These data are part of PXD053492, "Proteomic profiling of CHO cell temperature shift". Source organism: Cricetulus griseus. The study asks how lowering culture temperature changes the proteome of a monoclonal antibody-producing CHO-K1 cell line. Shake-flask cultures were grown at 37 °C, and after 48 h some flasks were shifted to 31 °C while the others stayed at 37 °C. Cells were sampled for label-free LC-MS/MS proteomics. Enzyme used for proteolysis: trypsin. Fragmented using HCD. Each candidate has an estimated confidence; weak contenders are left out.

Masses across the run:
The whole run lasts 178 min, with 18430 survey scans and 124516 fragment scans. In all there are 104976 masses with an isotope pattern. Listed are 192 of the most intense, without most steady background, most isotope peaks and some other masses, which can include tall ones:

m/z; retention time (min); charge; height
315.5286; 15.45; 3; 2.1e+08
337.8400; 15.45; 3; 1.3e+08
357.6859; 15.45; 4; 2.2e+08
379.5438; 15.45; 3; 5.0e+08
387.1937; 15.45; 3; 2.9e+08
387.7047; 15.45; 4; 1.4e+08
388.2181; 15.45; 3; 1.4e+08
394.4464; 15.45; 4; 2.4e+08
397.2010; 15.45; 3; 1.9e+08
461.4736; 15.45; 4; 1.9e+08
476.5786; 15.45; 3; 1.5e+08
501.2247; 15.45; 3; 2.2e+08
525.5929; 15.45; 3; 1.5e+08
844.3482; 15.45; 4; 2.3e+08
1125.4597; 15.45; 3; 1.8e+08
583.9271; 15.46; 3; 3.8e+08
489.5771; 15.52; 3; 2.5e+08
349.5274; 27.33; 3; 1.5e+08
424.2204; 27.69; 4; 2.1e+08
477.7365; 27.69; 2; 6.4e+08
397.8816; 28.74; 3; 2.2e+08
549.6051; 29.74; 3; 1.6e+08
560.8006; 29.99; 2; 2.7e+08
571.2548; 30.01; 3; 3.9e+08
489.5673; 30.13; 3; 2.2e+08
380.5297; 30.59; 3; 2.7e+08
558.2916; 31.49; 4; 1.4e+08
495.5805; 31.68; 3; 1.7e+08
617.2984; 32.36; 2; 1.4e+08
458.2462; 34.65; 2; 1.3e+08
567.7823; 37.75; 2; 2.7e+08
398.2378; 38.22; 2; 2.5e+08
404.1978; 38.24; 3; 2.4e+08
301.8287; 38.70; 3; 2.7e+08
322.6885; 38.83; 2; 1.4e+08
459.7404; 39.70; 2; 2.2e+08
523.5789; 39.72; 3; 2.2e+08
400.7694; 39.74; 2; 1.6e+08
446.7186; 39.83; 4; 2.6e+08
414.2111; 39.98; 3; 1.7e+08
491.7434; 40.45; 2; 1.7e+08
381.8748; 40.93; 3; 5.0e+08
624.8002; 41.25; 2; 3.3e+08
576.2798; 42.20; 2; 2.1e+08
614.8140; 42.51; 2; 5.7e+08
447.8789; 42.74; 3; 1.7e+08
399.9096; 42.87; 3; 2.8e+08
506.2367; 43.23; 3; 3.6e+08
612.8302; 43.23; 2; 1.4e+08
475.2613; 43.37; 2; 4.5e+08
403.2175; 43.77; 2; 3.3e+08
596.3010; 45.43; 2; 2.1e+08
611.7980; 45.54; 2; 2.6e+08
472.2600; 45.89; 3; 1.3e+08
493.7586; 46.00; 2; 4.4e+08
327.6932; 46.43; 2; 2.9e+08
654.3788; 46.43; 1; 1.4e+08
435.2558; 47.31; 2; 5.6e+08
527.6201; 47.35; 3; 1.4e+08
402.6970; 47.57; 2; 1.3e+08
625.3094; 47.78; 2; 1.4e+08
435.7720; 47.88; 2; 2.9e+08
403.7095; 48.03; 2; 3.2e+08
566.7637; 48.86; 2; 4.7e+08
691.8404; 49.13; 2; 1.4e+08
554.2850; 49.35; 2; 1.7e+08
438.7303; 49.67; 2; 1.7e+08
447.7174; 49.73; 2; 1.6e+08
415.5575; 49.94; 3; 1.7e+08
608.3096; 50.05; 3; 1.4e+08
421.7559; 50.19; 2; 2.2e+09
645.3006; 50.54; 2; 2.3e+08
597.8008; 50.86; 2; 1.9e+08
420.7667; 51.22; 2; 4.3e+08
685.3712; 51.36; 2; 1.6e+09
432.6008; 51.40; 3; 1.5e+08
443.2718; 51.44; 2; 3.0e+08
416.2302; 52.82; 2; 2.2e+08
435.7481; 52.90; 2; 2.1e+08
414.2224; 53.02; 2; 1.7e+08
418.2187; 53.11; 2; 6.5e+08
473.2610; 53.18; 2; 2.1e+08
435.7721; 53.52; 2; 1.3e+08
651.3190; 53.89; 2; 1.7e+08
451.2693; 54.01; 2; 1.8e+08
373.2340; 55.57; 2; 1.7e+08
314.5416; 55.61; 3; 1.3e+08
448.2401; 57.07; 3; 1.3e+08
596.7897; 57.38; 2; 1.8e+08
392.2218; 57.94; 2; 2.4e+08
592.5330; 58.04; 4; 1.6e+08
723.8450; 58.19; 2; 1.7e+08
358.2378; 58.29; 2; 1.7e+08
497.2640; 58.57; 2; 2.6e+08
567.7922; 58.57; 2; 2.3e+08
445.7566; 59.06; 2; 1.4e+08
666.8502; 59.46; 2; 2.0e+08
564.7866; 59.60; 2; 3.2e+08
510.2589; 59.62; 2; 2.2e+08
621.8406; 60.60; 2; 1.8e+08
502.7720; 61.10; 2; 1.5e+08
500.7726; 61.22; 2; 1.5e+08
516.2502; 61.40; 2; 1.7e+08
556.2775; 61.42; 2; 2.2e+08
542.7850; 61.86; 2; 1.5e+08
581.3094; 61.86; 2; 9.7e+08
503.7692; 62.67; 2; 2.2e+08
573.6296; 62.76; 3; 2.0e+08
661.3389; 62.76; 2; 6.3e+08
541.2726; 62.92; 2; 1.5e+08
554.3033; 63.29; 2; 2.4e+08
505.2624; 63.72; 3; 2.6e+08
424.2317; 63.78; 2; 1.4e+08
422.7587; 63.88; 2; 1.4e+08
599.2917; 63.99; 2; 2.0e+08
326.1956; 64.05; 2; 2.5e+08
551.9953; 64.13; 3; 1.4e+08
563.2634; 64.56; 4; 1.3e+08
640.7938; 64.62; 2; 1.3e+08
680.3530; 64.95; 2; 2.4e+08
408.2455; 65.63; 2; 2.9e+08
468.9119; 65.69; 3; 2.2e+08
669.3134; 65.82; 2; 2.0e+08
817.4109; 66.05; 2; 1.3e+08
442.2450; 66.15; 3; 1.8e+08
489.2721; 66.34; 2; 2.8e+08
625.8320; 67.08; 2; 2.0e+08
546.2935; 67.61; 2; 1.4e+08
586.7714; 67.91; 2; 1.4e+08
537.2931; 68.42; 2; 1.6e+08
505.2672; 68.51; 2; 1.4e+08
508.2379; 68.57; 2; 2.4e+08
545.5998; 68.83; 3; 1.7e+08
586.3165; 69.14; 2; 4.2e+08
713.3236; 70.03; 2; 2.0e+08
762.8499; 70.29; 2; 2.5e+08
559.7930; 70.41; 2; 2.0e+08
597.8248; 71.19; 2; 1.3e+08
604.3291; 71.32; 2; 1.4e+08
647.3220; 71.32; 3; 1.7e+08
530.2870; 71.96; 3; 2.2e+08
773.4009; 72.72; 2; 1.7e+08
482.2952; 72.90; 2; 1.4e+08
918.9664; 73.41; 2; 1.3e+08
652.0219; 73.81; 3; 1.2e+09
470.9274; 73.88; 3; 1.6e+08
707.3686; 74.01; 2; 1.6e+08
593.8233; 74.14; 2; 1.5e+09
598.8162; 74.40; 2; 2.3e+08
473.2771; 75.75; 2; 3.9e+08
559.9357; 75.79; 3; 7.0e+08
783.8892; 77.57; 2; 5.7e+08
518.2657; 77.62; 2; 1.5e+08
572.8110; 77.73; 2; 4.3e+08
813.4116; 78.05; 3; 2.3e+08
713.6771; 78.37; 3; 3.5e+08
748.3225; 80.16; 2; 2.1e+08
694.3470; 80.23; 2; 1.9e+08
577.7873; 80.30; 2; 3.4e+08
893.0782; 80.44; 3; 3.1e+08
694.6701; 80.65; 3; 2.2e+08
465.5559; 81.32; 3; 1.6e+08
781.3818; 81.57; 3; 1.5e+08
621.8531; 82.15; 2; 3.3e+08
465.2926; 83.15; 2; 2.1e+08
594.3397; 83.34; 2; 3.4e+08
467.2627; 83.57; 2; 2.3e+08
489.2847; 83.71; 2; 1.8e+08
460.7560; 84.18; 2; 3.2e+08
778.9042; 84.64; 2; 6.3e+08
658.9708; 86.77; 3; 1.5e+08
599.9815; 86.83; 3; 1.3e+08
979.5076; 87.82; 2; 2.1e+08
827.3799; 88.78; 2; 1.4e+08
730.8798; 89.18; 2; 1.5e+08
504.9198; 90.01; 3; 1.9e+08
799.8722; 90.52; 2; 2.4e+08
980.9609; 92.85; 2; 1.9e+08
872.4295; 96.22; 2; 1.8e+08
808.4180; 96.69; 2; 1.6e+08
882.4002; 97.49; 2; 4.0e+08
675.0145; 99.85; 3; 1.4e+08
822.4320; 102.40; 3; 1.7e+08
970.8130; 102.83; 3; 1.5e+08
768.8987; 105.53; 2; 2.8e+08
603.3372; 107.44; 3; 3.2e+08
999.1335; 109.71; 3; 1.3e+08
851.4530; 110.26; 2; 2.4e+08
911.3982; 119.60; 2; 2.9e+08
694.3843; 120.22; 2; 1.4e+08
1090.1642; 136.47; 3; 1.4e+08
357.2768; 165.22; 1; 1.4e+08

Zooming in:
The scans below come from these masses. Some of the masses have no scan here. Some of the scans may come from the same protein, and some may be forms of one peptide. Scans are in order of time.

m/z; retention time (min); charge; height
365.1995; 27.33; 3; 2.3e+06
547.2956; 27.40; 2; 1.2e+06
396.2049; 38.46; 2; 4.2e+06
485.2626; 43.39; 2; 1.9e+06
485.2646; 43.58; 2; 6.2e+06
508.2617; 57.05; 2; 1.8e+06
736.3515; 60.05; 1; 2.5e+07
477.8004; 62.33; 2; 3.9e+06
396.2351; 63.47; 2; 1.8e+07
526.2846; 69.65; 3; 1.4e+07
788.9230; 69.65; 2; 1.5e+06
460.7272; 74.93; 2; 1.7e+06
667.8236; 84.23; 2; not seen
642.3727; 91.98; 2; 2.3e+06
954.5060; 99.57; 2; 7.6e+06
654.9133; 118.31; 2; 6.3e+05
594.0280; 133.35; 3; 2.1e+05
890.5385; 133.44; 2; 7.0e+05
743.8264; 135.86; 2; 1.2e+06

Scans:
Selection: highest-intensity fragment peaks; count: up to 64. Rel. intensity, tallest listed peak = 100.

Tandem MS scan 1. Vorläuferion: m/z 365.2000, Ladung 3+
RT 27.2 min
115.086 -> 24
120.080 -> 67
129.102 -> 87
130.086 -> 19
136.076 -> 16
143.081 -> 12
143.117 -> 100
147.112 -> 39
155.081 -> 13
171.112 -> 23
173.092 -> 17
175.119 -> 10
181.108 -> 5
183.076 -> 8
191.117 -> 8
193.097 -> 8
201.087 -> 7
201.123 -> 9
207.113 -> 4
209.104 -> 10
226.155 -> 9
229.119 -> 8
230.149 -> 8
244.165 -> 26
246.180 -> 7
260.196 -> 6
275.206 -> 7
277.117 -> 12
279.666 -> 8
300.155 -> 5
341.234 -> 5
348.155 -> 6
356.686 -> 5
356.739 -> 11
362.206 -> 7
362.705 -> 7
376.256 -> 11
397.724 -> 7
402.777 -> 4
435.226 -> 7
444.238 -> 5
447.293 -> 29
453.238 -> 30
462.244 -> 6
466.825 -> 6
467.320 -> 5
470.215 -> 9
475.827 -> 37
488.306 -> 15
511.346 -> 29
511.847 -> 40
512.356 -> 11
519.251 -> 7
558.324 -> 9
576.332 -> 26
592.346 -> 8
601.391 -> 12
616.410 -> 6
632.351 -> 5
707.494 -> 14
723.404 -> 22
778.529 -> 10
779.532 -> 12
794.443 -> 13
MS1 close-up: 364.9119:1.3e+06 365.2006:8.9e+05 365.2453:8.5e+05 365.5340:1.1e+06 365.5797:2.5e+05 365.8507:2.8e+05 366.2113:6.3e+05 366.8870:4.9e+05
Ion assignments: imm(F) = 120.08; y1-H2O = 129.10; y1-NH3 = 130.09; a2 = 143.12; y1 = 147.11; int. AT-H2O = 155.08; b2 = 171.11; int. AT = 173.09; int. EA-H2O = 183.08; int. EA = 201.09; int. VE-CO = 201.12; int. VE = 229.12; int. TK = 230.15; y2 = 275.21; int. FE = 277.12; y5-H2O^2 = 279.67; b3 = 300.16; int. EAF = 348.16; y6^2 = 362.21; y3 = 376.26; y7^2 = 397.72; y4 = 447.29; y8-H2O^2 = 453.24; y8^2 = 462.24; y5-H2O = 558.32; y5 = 576.33; y6 = 723.40; y7 = 794.44
Possible identities:
#1 AVEAFEATKK (0.99)
From: Sorbitol dehydrogenase (Sord, G3H0S4)

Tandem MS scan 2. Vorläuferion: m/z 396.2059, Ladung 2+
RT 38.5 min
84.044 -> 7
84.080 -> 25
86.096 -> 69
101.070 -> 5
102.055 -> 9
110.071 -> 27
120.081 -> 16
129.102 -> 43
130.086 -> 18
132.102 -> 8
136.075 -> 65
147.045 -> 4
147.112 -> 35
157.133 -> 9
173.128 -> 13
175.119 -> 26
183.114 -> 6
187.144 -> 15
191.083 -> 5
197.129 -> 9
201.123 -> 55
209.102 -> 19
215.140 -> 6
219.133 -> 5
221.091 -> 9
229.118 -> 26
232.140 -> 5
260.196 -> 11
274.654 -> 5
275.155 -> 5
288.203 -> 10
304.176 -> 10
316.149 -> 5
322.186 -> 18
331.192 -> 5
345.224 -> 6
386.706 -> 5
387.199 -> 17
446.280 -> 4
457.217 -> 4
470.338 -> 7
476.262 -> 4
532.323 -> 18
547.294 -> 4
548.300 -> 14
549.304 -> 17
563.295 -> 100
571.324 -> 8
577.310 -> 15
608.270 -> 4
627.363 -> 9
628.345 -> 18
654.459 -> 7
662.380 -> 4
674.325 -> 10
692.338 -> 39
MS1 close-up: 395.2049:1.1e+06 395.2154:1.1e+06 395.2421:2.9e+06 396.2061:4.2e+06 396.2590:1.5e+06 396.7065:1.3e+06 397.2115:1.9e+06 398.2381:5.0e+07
Ion assignments: imm(E-H2O) = 84.04; imm(L/I) = 86.10; imm(E) = 102.06; y1 = 175.12; a2 = 201.12; b2 = 229.12; y2 = 232.14; b3 = 316.15; y3 = 345.22; precursor-H2O^2 = 387.20; y4 = 476.26; y5 = 563.30; y6-H2O = 674.33; y6 = 692.34
Possible identities:
#1 VESMLGR (0.99)
From: Sorbitol dehydrogenase (Sord, G3H0S4)

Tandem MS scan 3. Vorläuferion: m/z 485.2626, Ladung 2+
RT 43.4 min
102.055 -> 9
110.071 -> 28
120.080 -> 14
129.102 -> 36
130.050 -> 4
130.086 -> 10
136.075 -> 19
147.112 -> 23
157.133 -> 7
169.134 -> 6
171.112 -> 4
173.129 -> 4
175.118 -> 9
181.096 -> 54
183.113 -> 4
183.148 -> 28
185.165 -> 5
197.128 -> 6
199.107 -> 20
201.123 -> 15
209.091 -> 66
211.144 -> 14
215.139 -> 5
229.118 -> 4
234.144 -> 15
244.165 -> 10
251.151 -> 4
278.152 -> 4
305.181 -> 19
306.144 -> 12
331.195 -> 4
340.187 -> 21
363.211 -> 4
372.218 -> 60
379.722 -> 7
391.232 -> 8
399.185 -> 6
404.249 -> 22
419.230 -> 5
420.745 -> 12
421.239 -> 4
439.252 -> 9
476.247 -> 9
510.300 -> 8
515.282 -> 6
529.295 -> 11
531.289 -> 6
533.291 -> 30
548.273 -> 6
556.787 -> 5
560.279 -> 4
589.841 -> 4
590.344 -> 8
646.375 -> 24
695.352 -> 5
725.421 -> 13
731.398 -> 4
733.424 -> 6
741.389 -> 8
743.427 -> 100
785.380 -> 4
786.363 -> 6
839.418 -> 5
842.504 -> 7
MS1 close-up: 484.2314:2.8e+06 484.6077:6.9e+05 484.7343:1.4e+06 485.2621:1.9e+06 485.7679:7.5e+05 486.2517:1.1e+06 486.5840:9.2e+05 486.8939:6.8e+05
Ion assignments: a1 = 102.06; y1-H2O = 129.10; y1-NH3 = 130.09; y1 = 147.11; int. VA = 171.11; int. PL-CO = 183.15; a2 = 199.11; int. EV-CO = 201.12; b2-H2O = 209.09; int. PL = 211.14; int. EV = 229.12; y2 = 234.14; y3 = 305.18; b3-H2O = 306.14; int. PLE = 340.19; y7-H2O^2 = 363.21; y7^2 = 372.22; y4 = 404.25; b4-H2O = 419.23; y8^2 = 420.75; int. PLEV = 439.25; y5-H2O = 515.28; y5 = 533.29; b5-H2O = 548.27; y6 = 646.38; y7-H2O = 725.42; y7 = 743.43
Possible identities:
#1 EPPLEVASK (0.99)
From: Sorbitol dehydrogenase (Sord, G3H0S4)

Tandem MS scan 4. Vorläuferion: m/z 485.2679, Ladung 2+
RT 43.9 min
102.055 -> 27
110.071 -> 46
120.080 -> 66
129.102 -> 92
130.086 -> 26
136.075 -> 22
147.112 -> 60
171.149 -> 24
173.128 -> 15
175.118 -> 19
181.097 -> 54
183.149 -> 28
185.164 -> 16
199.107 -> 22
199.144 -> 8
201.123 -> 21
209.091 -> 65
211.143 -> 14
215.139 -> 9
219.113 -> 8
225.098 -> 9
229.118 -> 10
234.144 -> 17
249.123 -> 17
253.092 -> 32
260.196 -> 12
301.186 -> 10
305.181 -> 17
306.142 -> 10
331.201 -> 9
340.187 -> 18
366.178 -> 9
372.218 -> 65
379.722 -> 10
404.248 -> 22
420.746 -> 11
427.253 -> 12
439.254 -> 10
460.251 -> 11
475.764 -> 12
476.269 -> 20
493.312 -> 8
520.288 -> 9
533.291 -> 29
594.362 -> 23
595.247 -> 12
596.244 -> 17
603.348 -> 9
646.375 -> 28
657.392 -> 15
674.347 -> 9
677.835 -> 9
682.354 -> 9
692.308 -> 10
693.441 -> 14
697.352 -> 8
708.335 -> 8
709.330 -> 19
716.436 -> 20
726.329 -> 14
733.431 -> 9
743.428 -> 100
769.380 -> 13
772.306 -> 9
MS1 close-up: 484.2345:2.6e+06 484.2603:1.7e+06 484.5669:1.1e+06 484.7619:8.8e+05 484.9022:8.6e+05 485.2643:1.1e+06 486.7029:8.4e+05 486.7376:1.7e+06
The same precursor as scan 3. Shared peaks include that scan's y2, y3, y4, y5, y6, y7, y7^2 and y8^2.
Ion assignments: a1 = 102.06; y1-H2O = 129.10; y1-NH3 = 130.09; y1 = 147.11; a2 = 199.11; b2-H2O = 209.09; y2 = 234.14; y3 = 305.18; b3-H2O = 306.14; int. PLE = 340.19; y7^2 = 372.22; y4 = 404.25; y8^2 = 420.75; int. PLEV = 439.25; y5 = 533.29; y6 = 646.38; y7 = 743.43
Possible identities:
#1 EPPLEVASK (0.90)
From: Sorbitol dehydrogenase (Sord, G3H0S4)

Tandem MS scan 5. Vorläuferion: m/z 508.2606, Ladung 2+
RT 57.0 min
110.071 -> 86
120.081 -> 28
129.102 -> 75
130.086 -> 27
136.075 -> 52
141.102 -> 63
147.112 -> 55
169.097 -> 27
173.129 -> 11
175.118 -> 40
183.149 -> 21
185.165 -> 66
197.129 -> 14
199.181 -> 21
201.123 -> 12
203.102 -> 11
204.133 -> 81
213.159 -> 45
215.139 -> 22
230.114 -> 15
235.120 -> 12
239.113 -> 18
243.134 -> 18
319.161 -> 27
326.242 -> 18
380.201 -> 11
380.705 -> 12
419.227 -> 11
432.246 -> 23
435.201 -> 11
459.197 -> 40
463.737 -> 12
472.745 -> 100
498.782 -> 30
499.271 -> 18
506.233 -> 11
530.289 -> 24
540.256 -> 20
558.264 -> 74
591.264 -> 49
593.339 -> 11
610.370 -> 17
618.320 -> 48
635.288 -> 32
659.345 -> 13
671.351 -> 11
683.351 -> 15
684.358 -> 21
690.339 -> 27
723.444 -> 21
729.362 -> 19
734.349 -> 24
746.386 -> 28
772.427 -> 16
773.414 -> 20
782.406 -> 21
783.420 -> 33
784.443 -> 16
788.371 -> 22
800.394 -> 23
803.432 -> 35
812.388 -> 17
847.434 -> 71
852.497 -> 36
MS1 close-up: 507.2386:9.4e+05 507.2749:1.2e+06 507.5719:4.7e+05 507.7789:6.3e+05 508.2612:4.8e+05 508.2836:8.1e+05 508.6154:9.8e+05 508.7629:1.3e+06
Ion assignments: y1-H2O = 129.10; y1-NH3 = 130.09; a2 = 141.10; y1 = 147.11; b2 = 169.10; y2 = 204.13; y3 = 319.16; y4 = 432.25; y8-H2O^2 = 463.74; y8^2 = 472.75; y5 = 618.32; y6-NH3 = 729.36; y6 = 746.39; b7 = 812.39; y7 = 847.43
Possible identities:
#1 APTQWLDGK (0.99)
From: Peptidyl-prolyl cis-trans isomerase (Ppil1, G3HKD0)

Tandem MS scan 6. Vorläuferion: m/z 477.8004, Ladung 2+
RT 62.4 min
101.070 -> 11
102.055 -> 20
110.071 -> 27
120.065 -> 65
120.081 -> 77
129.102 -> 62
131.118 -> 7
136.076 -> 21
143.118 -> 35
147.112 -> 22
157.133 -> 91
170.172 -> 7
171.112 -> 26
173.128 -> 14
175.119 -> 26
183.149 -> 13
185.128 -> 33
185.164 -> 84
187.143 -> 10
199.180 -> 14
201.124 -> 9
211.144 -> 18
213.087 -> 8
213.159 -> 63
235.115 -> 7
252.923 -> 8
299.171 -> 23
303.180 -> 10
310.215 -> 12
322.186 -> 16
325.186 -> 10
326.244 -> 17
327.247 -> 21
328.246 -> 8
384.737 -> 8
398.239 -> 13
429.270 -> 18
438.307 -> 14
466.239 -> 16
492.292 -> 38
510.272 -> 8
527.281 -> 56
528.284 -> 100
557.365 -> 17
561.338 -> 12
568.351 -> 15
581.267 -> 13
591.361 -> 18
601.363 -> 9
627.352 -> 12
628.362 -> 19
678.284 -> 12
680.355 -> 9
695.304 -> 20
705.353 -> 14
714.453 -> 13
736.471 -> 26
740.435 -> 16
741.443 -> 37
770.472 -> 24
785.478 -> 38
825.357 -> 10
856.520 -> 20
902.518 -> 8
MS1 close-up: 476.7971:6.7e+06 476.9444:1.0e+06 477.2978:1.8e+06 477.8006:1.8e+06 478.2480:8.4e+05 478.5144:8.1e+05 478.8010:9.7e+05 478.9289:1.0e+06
Ion assignments: y1-H2O = 102.06; y1 = 120.07; a2 = 157.13; b2 = 185.13; y2-H2O = 201.12; b3 = 299.17; b4 = 398.24; y4 = 429.27; int. VKPL = 438.31; y5 = 557.37; b7 = 736.47; y7 = 770.47
Possible identities:
#1 ALNVKPLVT (0.99)
From: Sorbitol dehydrogenase (Sord, G3H0S4)

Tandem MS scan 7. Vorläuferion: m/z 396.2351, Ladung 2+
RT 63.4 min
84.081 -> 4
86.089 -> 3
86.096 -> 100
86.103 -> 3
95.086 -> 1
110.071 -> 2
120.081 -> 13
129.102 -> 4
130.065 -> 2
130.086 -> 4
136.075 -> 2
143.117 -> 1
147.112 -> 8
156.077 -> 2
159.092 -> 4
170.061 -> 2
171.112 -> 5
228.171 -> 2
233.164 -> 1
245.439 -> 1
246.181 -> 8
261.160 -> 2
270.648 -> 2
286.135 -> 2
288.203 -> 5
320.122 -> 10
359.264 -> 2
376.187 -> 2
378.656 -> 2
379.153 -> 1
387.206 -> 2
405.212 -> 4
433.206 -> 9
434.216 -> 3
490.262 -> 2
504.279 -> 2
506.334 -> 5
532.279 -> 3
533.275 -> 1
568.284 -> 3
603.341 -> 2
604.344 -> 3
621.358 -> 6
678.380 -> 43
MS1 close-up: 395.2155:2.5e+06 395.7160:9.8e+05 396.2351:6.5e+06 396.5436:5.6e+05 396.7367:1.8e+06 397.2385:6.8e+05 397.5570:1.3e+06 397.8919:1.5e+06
Ion assignments: imm(K-NH3) = 84.08; imm(L/I) = 86.10; imm(F) = 120.08; y1-H2O = 129.10; y1-NH3 = 130.09; a2 = 143.12; y1 = 147.11; b2 = 171.11; y2-H2O = 228.17; int. FI-CO = 233.16; y2 = 246.18; int. FI = 261.16; b3 = 286.14; int. GDF = 320.12; y3 = 359.26; int. DFI = 376.19; a4 = 405.21; b4 = 433.21; y4 = 506.33; y5 = 621.36; y6 = 678.38
Possible identities:
#1 IGDFIVK (0.99)
From: Sorbitol dehydrogenase (Sord, G3H0S4)

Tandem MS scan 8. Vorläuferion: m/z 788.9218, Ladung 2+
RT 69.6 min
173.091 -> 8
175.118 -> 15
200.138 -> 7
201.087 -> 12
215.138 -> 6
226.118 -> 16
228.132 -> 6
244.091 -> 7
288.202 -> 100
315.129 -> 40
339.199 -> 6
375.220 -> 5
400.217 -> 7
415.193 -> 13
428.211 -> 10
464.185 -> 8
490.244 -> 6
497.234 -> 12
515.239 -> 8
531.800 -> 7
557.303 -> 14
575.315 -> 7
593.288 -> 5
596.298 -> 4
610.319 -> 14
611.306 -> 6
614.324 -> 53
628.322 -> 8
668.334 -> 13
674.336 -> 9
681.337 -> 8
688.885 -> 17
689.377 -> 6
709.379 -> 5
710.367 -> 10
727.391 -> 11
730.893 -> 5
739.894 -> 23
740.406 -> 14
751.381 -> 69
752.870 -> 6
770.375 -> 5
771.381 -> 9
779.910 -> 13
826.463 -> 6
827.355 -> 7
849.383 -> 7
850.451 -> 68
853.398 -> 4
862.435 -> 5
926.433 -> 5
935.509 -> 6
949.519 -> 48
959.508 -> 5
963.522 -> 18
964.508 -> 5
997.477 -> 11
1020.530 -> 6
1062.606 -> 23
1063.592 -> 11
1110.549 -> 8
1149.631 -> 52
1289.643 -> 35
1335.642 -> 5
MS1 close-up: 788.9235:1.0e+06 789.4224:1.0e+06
Ion assignments: a2 = 173.09; y1 = 175.12; int. NL-CO = 200.14; b2 = 201.09; int. NL = 228.13; int. EN = 244.09; y2 = 288.20; b3 = 315.13; a4 = 400.22; b4 = 428.21; b5-H2O = 497.23; b5 = 515.24; y10^2 = 531.80; y5 = 557.30; y11^2 = 575.32; b6-H2O = 610.32; b6-NH3 = 611.31; y6 = 614.32; b6 = 628.32; y13^2 = 688.89; b7-H2O = 709.38; b7-NH3 = 710.37; b7 = 727.39; y7 = 751.38; precursor-H2O^2 = 779.91; b8 = 826.46; y8 = 850.45; y9 = 949.52; b9 = 963.52; b10 = 1020.53; y10 = 1062.61; y11 = 1149.63; b13 = 1289.64
Possible identities:
#1 AENLSLVVHGPGDIR (0.99)
From: Sorbitol dehydrogenase (Sord, G3H0S4)

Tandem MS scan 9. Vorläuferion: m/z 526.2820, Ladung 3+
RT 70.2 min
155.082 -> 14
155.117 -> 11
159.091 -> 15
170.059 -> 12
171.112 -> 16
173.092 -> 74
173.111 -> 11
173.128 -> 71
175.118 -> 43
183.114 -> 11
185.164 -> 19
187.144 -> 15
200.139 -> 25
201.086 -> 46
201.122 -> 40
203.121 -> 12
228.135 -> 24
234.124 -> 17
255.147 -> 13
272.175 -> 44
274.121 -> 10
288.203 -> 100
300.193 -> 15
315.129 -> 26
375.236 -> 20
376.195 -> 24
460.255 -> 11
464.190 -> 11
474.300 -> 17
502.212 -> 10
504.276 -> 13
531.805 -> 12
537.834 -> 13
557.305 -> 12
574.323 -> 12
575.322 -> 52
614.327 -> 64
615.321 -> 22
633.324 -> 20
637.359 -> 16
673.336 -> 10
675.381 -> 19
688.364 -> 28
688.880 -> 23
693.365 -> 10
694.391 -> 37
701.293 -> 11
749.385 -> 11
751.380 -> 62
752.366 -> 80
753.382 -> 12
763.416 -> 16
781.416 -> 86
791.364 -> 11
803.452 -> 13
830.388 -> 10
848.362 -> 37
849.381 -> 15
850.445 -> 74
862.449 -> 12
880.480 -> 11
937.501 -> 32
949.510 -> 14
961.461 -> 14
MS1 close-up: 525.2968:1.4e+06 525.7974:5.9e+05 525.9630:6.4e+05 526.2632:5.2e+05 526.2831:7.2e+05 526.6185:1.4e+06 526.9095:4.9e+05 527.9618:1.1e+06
Same neutral mass as scan 8, at another charge. The peaks in common include scan 8's y5, y6, y7, y8, y9, y10^2, y11^2 and y13^2.
Ion assignments: a2 = 173.09; y1 = 175.12; b2 = 201.09; y2 = 288.20; int. SLV = 300.19; b3 = 315.13; y7^2 = 376.20; y4 = 460.26; y10^2 = 531.81; y5 = 557.31; y11^2 = 575.32; y6 = 614.33; y13^2 = 688.88; b14-NH3^2 = 693.37; y7 = 751.38; y8 = 850.45; y9 = 949.51
Possible identities:
#1 AENLSLVVHGPGDIR (0.99)
From: Sorbitol dehydrogenase (Sord, G3H0S4)

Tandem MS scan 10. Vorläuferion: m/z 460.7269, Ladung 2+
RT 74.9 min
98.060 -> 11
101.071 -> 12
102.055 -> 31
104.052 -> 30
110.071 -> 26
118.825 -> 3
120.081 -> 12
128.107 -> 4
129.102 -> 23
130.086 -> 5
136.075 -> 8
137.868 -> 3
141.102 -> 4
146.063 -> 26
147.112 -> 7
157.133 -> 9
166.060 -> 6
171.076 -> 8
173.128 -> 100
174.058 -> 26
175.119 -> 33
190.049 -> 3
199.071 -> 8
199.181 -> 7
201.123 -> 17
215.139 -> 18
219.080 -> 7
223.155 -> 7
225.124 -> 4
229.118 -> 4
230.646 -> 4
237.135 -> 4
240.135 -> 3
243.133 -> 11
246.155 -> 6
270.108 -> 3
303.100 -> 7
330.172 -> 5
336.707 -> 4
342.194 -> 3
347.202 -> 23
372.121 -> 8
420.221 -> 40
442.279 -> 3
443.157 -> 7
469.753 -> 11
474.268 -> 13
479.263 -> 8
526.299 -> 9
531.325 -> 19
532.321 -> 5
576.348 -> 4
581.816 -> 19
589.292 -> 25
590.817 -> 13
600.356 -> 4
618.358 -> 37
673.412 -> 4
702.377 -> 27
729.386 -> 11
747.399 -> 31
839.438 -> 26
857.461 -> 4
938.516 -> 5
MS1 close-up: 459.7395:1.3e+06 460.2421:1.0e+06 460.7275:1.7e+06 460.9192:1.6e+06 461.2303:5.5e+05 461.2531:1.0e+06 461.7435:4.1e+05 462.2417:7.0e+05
Ion assignments: imm(E) = 102.06; imm(M) = 104.05; a1 = 146.06; b1 = 174.06; y1 = 175.12; y4^2 = 230.65; y2 = 246.16; b2 = 303.10; y3-NH3 = 330.17; y3 = 347.20; y4-H2O = 442.28; b4-H2O = 443.16; y6 = 618.36; y7-H2O = 729.39; y7 = 747.40
Possible identities:
#1 [Acetyl]-MEGTLTAR (0.99)
From: Myosin 1H (Myo1h, A0A8C2QCF5)
Looks chimeric with: TVEIVHIDIADR (3+), giving b2 = 201.12; y4 = 474.27; y5 = 589.29; y6 = 702.38; y7 = 839.44

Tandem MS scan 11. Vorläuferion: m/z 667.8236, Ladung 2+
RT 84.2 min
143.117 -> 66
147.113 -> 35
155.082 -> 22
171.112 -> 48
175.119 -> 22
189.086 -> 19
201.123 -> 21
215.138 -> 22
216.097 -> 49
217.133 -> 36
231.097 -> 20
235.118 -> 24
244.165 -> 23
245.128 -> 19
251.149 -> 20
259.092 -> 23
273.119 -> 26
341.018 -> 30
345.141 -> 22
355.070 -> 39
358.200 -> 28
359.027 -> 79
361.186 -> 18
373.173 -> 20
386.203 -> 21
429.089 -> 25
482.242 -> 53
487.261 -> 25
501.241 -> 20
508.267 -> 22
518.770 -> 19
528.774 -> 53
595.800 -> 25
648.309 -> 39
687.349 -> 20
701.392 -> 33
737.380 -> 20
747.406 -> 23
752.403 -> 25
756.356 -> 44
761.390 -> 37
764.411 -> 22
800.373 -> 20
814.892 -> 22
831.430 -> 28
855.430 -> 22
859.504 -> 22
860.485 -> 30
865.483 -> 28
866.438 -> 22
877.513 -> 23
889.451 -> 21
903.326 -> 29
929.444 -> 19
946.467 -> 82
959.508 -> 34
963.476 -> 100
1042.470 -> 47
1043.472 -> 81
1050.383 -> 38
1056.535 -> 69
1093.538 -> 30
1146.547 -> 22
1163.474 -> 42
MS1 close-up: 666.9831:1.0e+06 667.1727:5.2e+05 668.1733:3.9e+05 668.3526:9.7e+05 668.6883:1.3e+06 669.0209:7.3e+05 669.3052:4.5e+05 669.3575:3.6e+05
Ion assignments: -
Possible identities: no confident match

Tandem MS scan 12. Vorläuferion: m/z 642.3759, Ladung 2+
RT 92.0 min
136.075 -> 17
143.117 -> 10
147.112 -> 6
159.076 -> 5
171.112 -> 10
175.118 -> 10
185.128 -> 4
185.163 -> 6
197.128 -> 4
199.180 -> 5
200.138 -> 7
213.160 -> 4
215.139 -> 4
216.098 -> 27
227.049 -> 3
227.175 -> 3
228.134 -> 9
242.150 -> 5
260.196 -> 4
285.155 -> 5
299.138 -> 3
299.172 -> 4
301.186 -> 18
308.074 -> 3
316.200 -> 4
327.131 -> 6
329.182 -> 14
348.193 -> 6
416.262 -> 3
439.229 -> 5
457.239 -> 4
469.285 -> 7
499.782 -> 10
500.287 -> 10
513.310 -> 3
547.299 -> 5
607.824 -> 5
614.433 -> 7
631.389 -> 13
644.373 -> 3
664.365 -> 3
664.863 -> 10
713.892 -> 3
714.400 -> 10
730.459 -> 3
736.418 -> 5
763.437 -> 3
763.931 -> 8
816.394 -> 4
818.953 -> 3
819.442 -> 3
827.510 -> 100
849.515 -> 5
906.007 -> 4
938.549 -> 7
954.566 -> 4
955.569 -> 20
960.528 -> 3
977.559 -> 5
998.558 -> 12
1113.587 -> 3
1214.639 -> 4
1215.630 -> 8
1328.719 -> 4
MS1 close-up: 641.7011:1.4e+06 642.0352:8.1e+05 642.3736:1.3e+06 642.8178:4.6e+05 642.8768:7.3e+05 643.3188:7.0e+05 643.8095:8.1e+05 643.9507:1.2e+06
Ion assignments: int. GL-CO = 143.12; b2 = 159.08; int. GL = 171.11; y1 = 175.12; int. IV-CO = 185.16; int. PV = 197.13; int. IV = 213.16; b3 = 216.10; int. LQ = 242.15; int. GLQ = 299.17; a4 = 301.19; b4 = 329.18; b5-H2O = 439.23; b5 = 457.24; y5 = 631.39; y6 = 730.46; y7 = 827.51; y8-NH3 = 938.55; y8 = 955.57
Possible identities:
#1 SAGLQPVPIVFR (0.99)
From: Pyruvate dehydrogenase E1 component subunit beta (Pdhb, A0A8C2M8Y5)

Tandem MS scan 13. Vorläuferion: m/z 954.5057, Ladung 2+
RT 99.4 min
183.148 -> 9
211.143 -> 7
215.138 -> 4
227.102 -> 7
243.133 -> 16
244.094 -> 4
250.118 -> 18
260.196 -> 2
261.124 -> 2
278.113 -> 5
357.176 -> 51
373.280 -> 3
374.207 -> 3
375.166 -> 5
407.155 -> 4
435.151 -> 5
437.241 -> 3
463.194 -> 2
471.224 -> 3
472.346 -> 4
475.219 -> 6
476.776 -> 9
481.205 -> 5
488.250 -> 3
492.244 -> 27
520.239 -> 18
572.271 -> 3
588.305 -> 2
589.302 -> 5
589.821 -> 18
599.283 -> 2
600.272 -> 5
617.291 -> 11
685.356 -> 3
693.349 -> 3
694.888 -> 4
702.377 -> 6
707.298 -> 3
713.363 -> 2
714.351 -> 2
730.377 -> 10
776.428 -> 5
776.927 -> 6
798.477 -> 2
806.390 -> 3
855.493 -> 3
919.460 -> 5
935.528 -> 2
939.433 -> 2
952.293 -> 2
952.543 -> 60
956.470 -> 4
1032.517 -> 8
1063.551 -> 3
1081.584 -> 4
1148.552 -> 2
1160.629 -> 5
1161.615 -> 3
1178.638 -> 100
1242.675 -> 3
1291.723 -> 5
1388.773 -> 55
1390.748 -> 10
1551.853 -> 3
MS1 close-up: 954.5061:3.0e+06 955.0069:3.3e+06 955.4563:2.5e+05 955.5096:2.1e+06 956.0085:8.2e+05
Ion assignments: int. PI-CO = 183.15; int. PI = 211.14; a2 = 215.14; int. PE = 227.10; b2 = 243.13; int. EN = 244.09; int. NY-CO = 250.12; y2 = 260.20; int. YP = 261.12; int. NY = 278.11; b3 = 357.18; y3 = 373.28; int. YPI = 374.21; int. NYP = 375.17; int. ENY = 407.16; int. PIPE = 437.24; y4 = 472.35; y9^2 = 476.78; int. PGPND = 481.21; int. NYPI = 488.25; a4 = 492.24; b4 = 520.24; y11^2 = 589.82; b5-H2O = 599.28; b5 = 617.29; y13^2 = 694.89; a6 = 702.38; b6 = 730.38; y14^2 = 776.43; y14^2+i = 776.93; y7 = 798.48; y8 = 855.49; y9 = 952.54; b8 = 956.47; y10 = 1081.58; y11-H2O = 1160.63; y11-NH3 = 1161.62; y11 = 1178.64; y12 = 1291.72; y13 = 1388.77
Possible identities:
#1 LENYPIPEPGPNDVLLK (0.99)
From: Sorbitol dehydrogenase (Sord, G3H0S4)

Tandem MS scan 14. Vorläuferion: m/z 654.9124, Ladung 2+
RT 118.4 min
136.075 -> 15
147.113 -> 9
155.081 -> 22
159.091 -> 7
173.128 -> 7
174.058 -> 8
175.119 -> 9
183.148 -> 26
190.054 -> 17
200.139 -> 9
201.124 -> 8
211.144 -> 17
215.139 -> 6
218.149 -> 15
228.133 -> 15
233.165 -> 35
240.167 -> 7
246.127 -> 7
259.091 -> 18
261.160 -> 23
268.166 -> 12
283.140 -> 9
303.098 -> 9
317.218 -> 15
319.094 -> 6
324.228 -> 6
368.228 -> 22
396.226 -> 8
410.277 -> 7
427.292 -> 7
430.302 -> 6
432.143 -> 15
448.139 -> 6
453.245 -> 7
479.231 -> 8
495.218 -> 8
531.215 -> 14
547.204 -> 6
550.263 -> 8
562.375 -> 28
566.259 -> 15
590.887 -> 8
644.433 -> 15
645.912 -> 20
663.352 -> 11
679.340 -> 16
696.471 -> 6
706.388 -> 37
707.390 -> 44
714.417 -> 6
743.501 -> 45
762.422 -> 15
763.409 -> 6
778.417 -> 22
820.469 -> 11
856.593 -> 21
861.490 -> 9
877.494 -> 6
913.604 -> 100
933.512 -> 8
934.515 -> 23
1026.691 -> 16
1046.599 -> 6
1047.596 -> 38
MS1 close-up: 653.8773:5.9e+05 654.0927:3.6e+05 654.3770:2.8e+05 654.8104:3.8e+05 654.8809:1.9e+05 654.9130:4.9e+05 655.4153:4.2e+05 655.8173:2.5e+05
Ion assignments: y1 = 147.11; y2-H2O = 200.14; y2-NH3 = 201.12; y2 = 218.15; int. GPI = 268.17; b4 = 283.14; y3 = 317.22; a5 = 368.23; b5 = 396.23; int. IVTL = 427.29; y4 = 430.30; b6 = 453.25; y11^2 = 562.38; y12^2 = 590.89; y6 = 644.43; precursor-H2O^2 = 645.91; y7 = 743.50; y8 = 856.59; y9 = 913.60; y10 = 1026.69
Possible identities:
#1 GAGPIGIVTLLVAK (0.99)
From: Sorbitol dehydrogenase (Sord, G3H0S4)

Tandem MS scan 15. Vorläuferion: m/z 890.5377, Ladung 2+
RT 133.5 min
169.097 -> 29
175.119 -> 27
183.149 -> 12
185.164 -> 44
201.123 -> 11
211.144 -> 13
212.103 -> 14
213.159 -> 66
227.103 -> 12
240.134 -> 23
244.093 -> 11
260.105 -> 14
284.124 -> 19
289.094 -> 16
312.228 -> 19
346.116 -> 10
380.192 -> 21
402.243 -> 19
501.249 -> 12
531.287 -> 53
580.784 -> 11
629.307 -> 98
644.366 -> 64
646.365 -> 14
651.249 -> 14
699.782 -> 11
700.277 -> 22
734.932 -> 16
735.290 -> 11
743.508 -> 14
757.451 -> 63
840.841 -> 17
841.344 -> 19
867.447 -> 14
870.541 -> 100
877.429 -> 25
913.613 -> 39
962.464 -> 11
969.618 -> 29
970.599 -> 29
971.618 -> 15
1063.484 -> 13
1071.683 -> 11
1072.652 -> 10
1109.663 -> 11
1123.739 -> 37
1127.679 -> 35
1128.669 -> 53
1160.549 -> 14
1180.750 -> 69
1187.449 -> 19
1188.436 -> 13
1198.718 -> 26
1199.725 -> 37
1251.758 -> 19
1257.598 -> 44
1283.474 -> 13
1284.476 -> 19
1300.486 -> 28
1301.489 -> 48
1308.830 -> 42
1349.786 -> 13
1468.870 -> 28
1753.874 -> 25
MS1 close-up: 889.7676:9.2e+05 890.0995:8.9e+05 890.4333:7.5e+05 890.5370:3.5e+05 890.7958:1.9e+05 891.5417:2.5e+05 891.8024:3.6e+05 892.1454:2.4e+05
Ion assignments: a2 = 185.16; y2-NH3 = 201.12; b2 = 213.16; int. C[Carbamidomethyl]GA = 289.09; b3 = 312.23; int. C[Carbamidomethyl]GAG = 346.12; y15^2 = 734.93; y7 = 743.51; y9 = 913.61; y11 = 1123.74; y12 = 1180.75; y14 = 1308.83; y15 = 1468.87
Possible identities:
#1 VLVC[Carbamidomethyl]GAGPIGIVTLLVAK (0.90)
From: Sorbitol dehydrogenase (Sord, G3H0S4)

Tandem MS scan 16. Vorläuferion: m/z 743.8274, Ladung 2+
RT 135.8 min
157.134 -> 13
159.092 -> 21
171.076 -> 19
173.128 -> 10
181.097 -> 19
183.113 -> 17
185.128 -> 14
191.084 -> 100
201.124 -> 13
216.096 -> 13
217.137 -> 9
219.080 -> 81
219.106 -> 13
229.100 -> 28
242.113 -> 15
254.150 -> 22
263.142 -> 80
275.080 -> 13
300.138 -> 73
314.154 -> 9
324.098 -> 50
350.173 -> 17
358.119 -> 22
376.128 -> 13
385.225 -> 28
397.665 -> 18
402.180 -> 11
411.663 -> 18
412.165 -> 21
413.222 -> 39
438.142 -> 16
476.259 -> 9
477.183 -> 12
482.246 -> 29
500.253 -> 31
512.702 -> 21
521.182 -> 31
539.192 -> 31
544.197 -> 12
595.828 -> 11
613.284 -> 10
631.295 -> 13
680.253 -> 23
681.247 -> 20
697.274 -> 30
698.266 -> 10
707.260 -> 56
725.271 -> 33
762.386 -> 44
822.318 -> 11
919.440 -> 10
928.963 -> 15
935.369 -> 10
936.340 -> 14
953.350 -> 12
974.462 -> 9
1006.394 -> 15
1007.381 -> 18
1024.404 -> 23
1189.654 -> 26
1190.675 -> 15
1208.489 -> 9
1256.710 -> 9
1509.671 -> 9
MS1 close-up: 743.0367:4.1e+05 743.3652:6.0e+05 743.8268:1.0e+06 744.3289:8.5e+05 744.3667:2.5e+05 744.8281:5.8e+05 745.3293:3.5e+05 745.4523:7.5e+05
Ion assignments: imm(W) = 159.09; y2 = 263.14; int. PMA = 300.14; b2 = 324.10; y3 = 350.17; int. C[Carbamidomethyl]NT-H2O = 358.12; int. C[Carbamidomethyl]NT = 376.13; int. PMAI = 413.22; b3 = 438.14; int. PMAIS = 500.25; b4-H2O = 521.18; b4 = 539.19; int. PMAISM = 631.30; a5 = 697.27; b5-H2O = 707.26; b5 = 725.27; y7 = 762.39; b6 = 822.32; b7-H2O = 935.37; b7-NH3 = 936.34; b7 = 953.35; b8-H2O = 1006.39; b8-NH3 = 1007.38; b8 = 1024.40
Possible identities:
#1 YC[Carbamidomethyl]NTWPMAISML (0.99)
From: Sorbitol dehydrogenase (Sord, G3H0S4)

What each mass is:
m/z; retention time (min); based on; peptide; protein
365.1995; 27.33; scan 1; AVEAFEATKK; Sord
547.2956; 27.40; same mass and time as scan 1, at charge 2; AVEAFEATKK; Sord
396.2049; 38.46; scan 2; VESMLGR; Sord
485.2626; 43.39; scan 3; EPPLEVASK; Sord
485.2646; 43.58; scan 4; EPPLEVASK; Sord
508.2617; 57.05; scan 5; APTQWLDGK; Ppil1
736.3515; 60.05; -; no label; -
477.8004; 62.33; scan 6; ALNVKPLVT; Sord
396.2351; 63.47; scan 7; IGDFIVK; Sord
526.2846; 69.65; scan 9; AENLSLVVHGPGDIR; Sord
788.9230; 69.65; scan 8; AENLSLVVHGPGDIR; Sord
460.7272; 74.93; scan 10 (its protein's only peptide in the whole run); [Acetyl]-MEGTLTAR; Myo1h (rests on one peptide)
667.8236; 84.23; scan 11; no label; -
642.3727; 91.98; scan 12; SAGLQPVPIVFR; Pdhb
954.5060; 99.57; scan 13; LENYPIPEPGPNDVLLK; Sord
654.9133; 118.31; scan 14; GAGPIGIVTLLVAK; Sord
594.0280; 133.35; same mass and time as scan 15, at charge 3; VLVC[Carbamidomethyl]GAGPIGIVTLLVAK; Sord
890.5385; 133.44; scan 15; VLVC[Carbamidomethyl]GAGPIGIVTLLVAK; Sord
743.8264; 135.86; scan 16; YC[Carbamidomethyl]NTWPMAISML; Sord

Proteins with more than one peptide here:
- Scans 1, 2, 3, 4, 6, 7, 8, 9, 13, 14, 15 and 16: 10 peptides of Sorbitol dehydrogenase (Sord, G3H0S4). These scans cover residues 7-38, 57-63, 176-193, 227-242, 300-311, 315-323 and 331-340 of its 357 residues.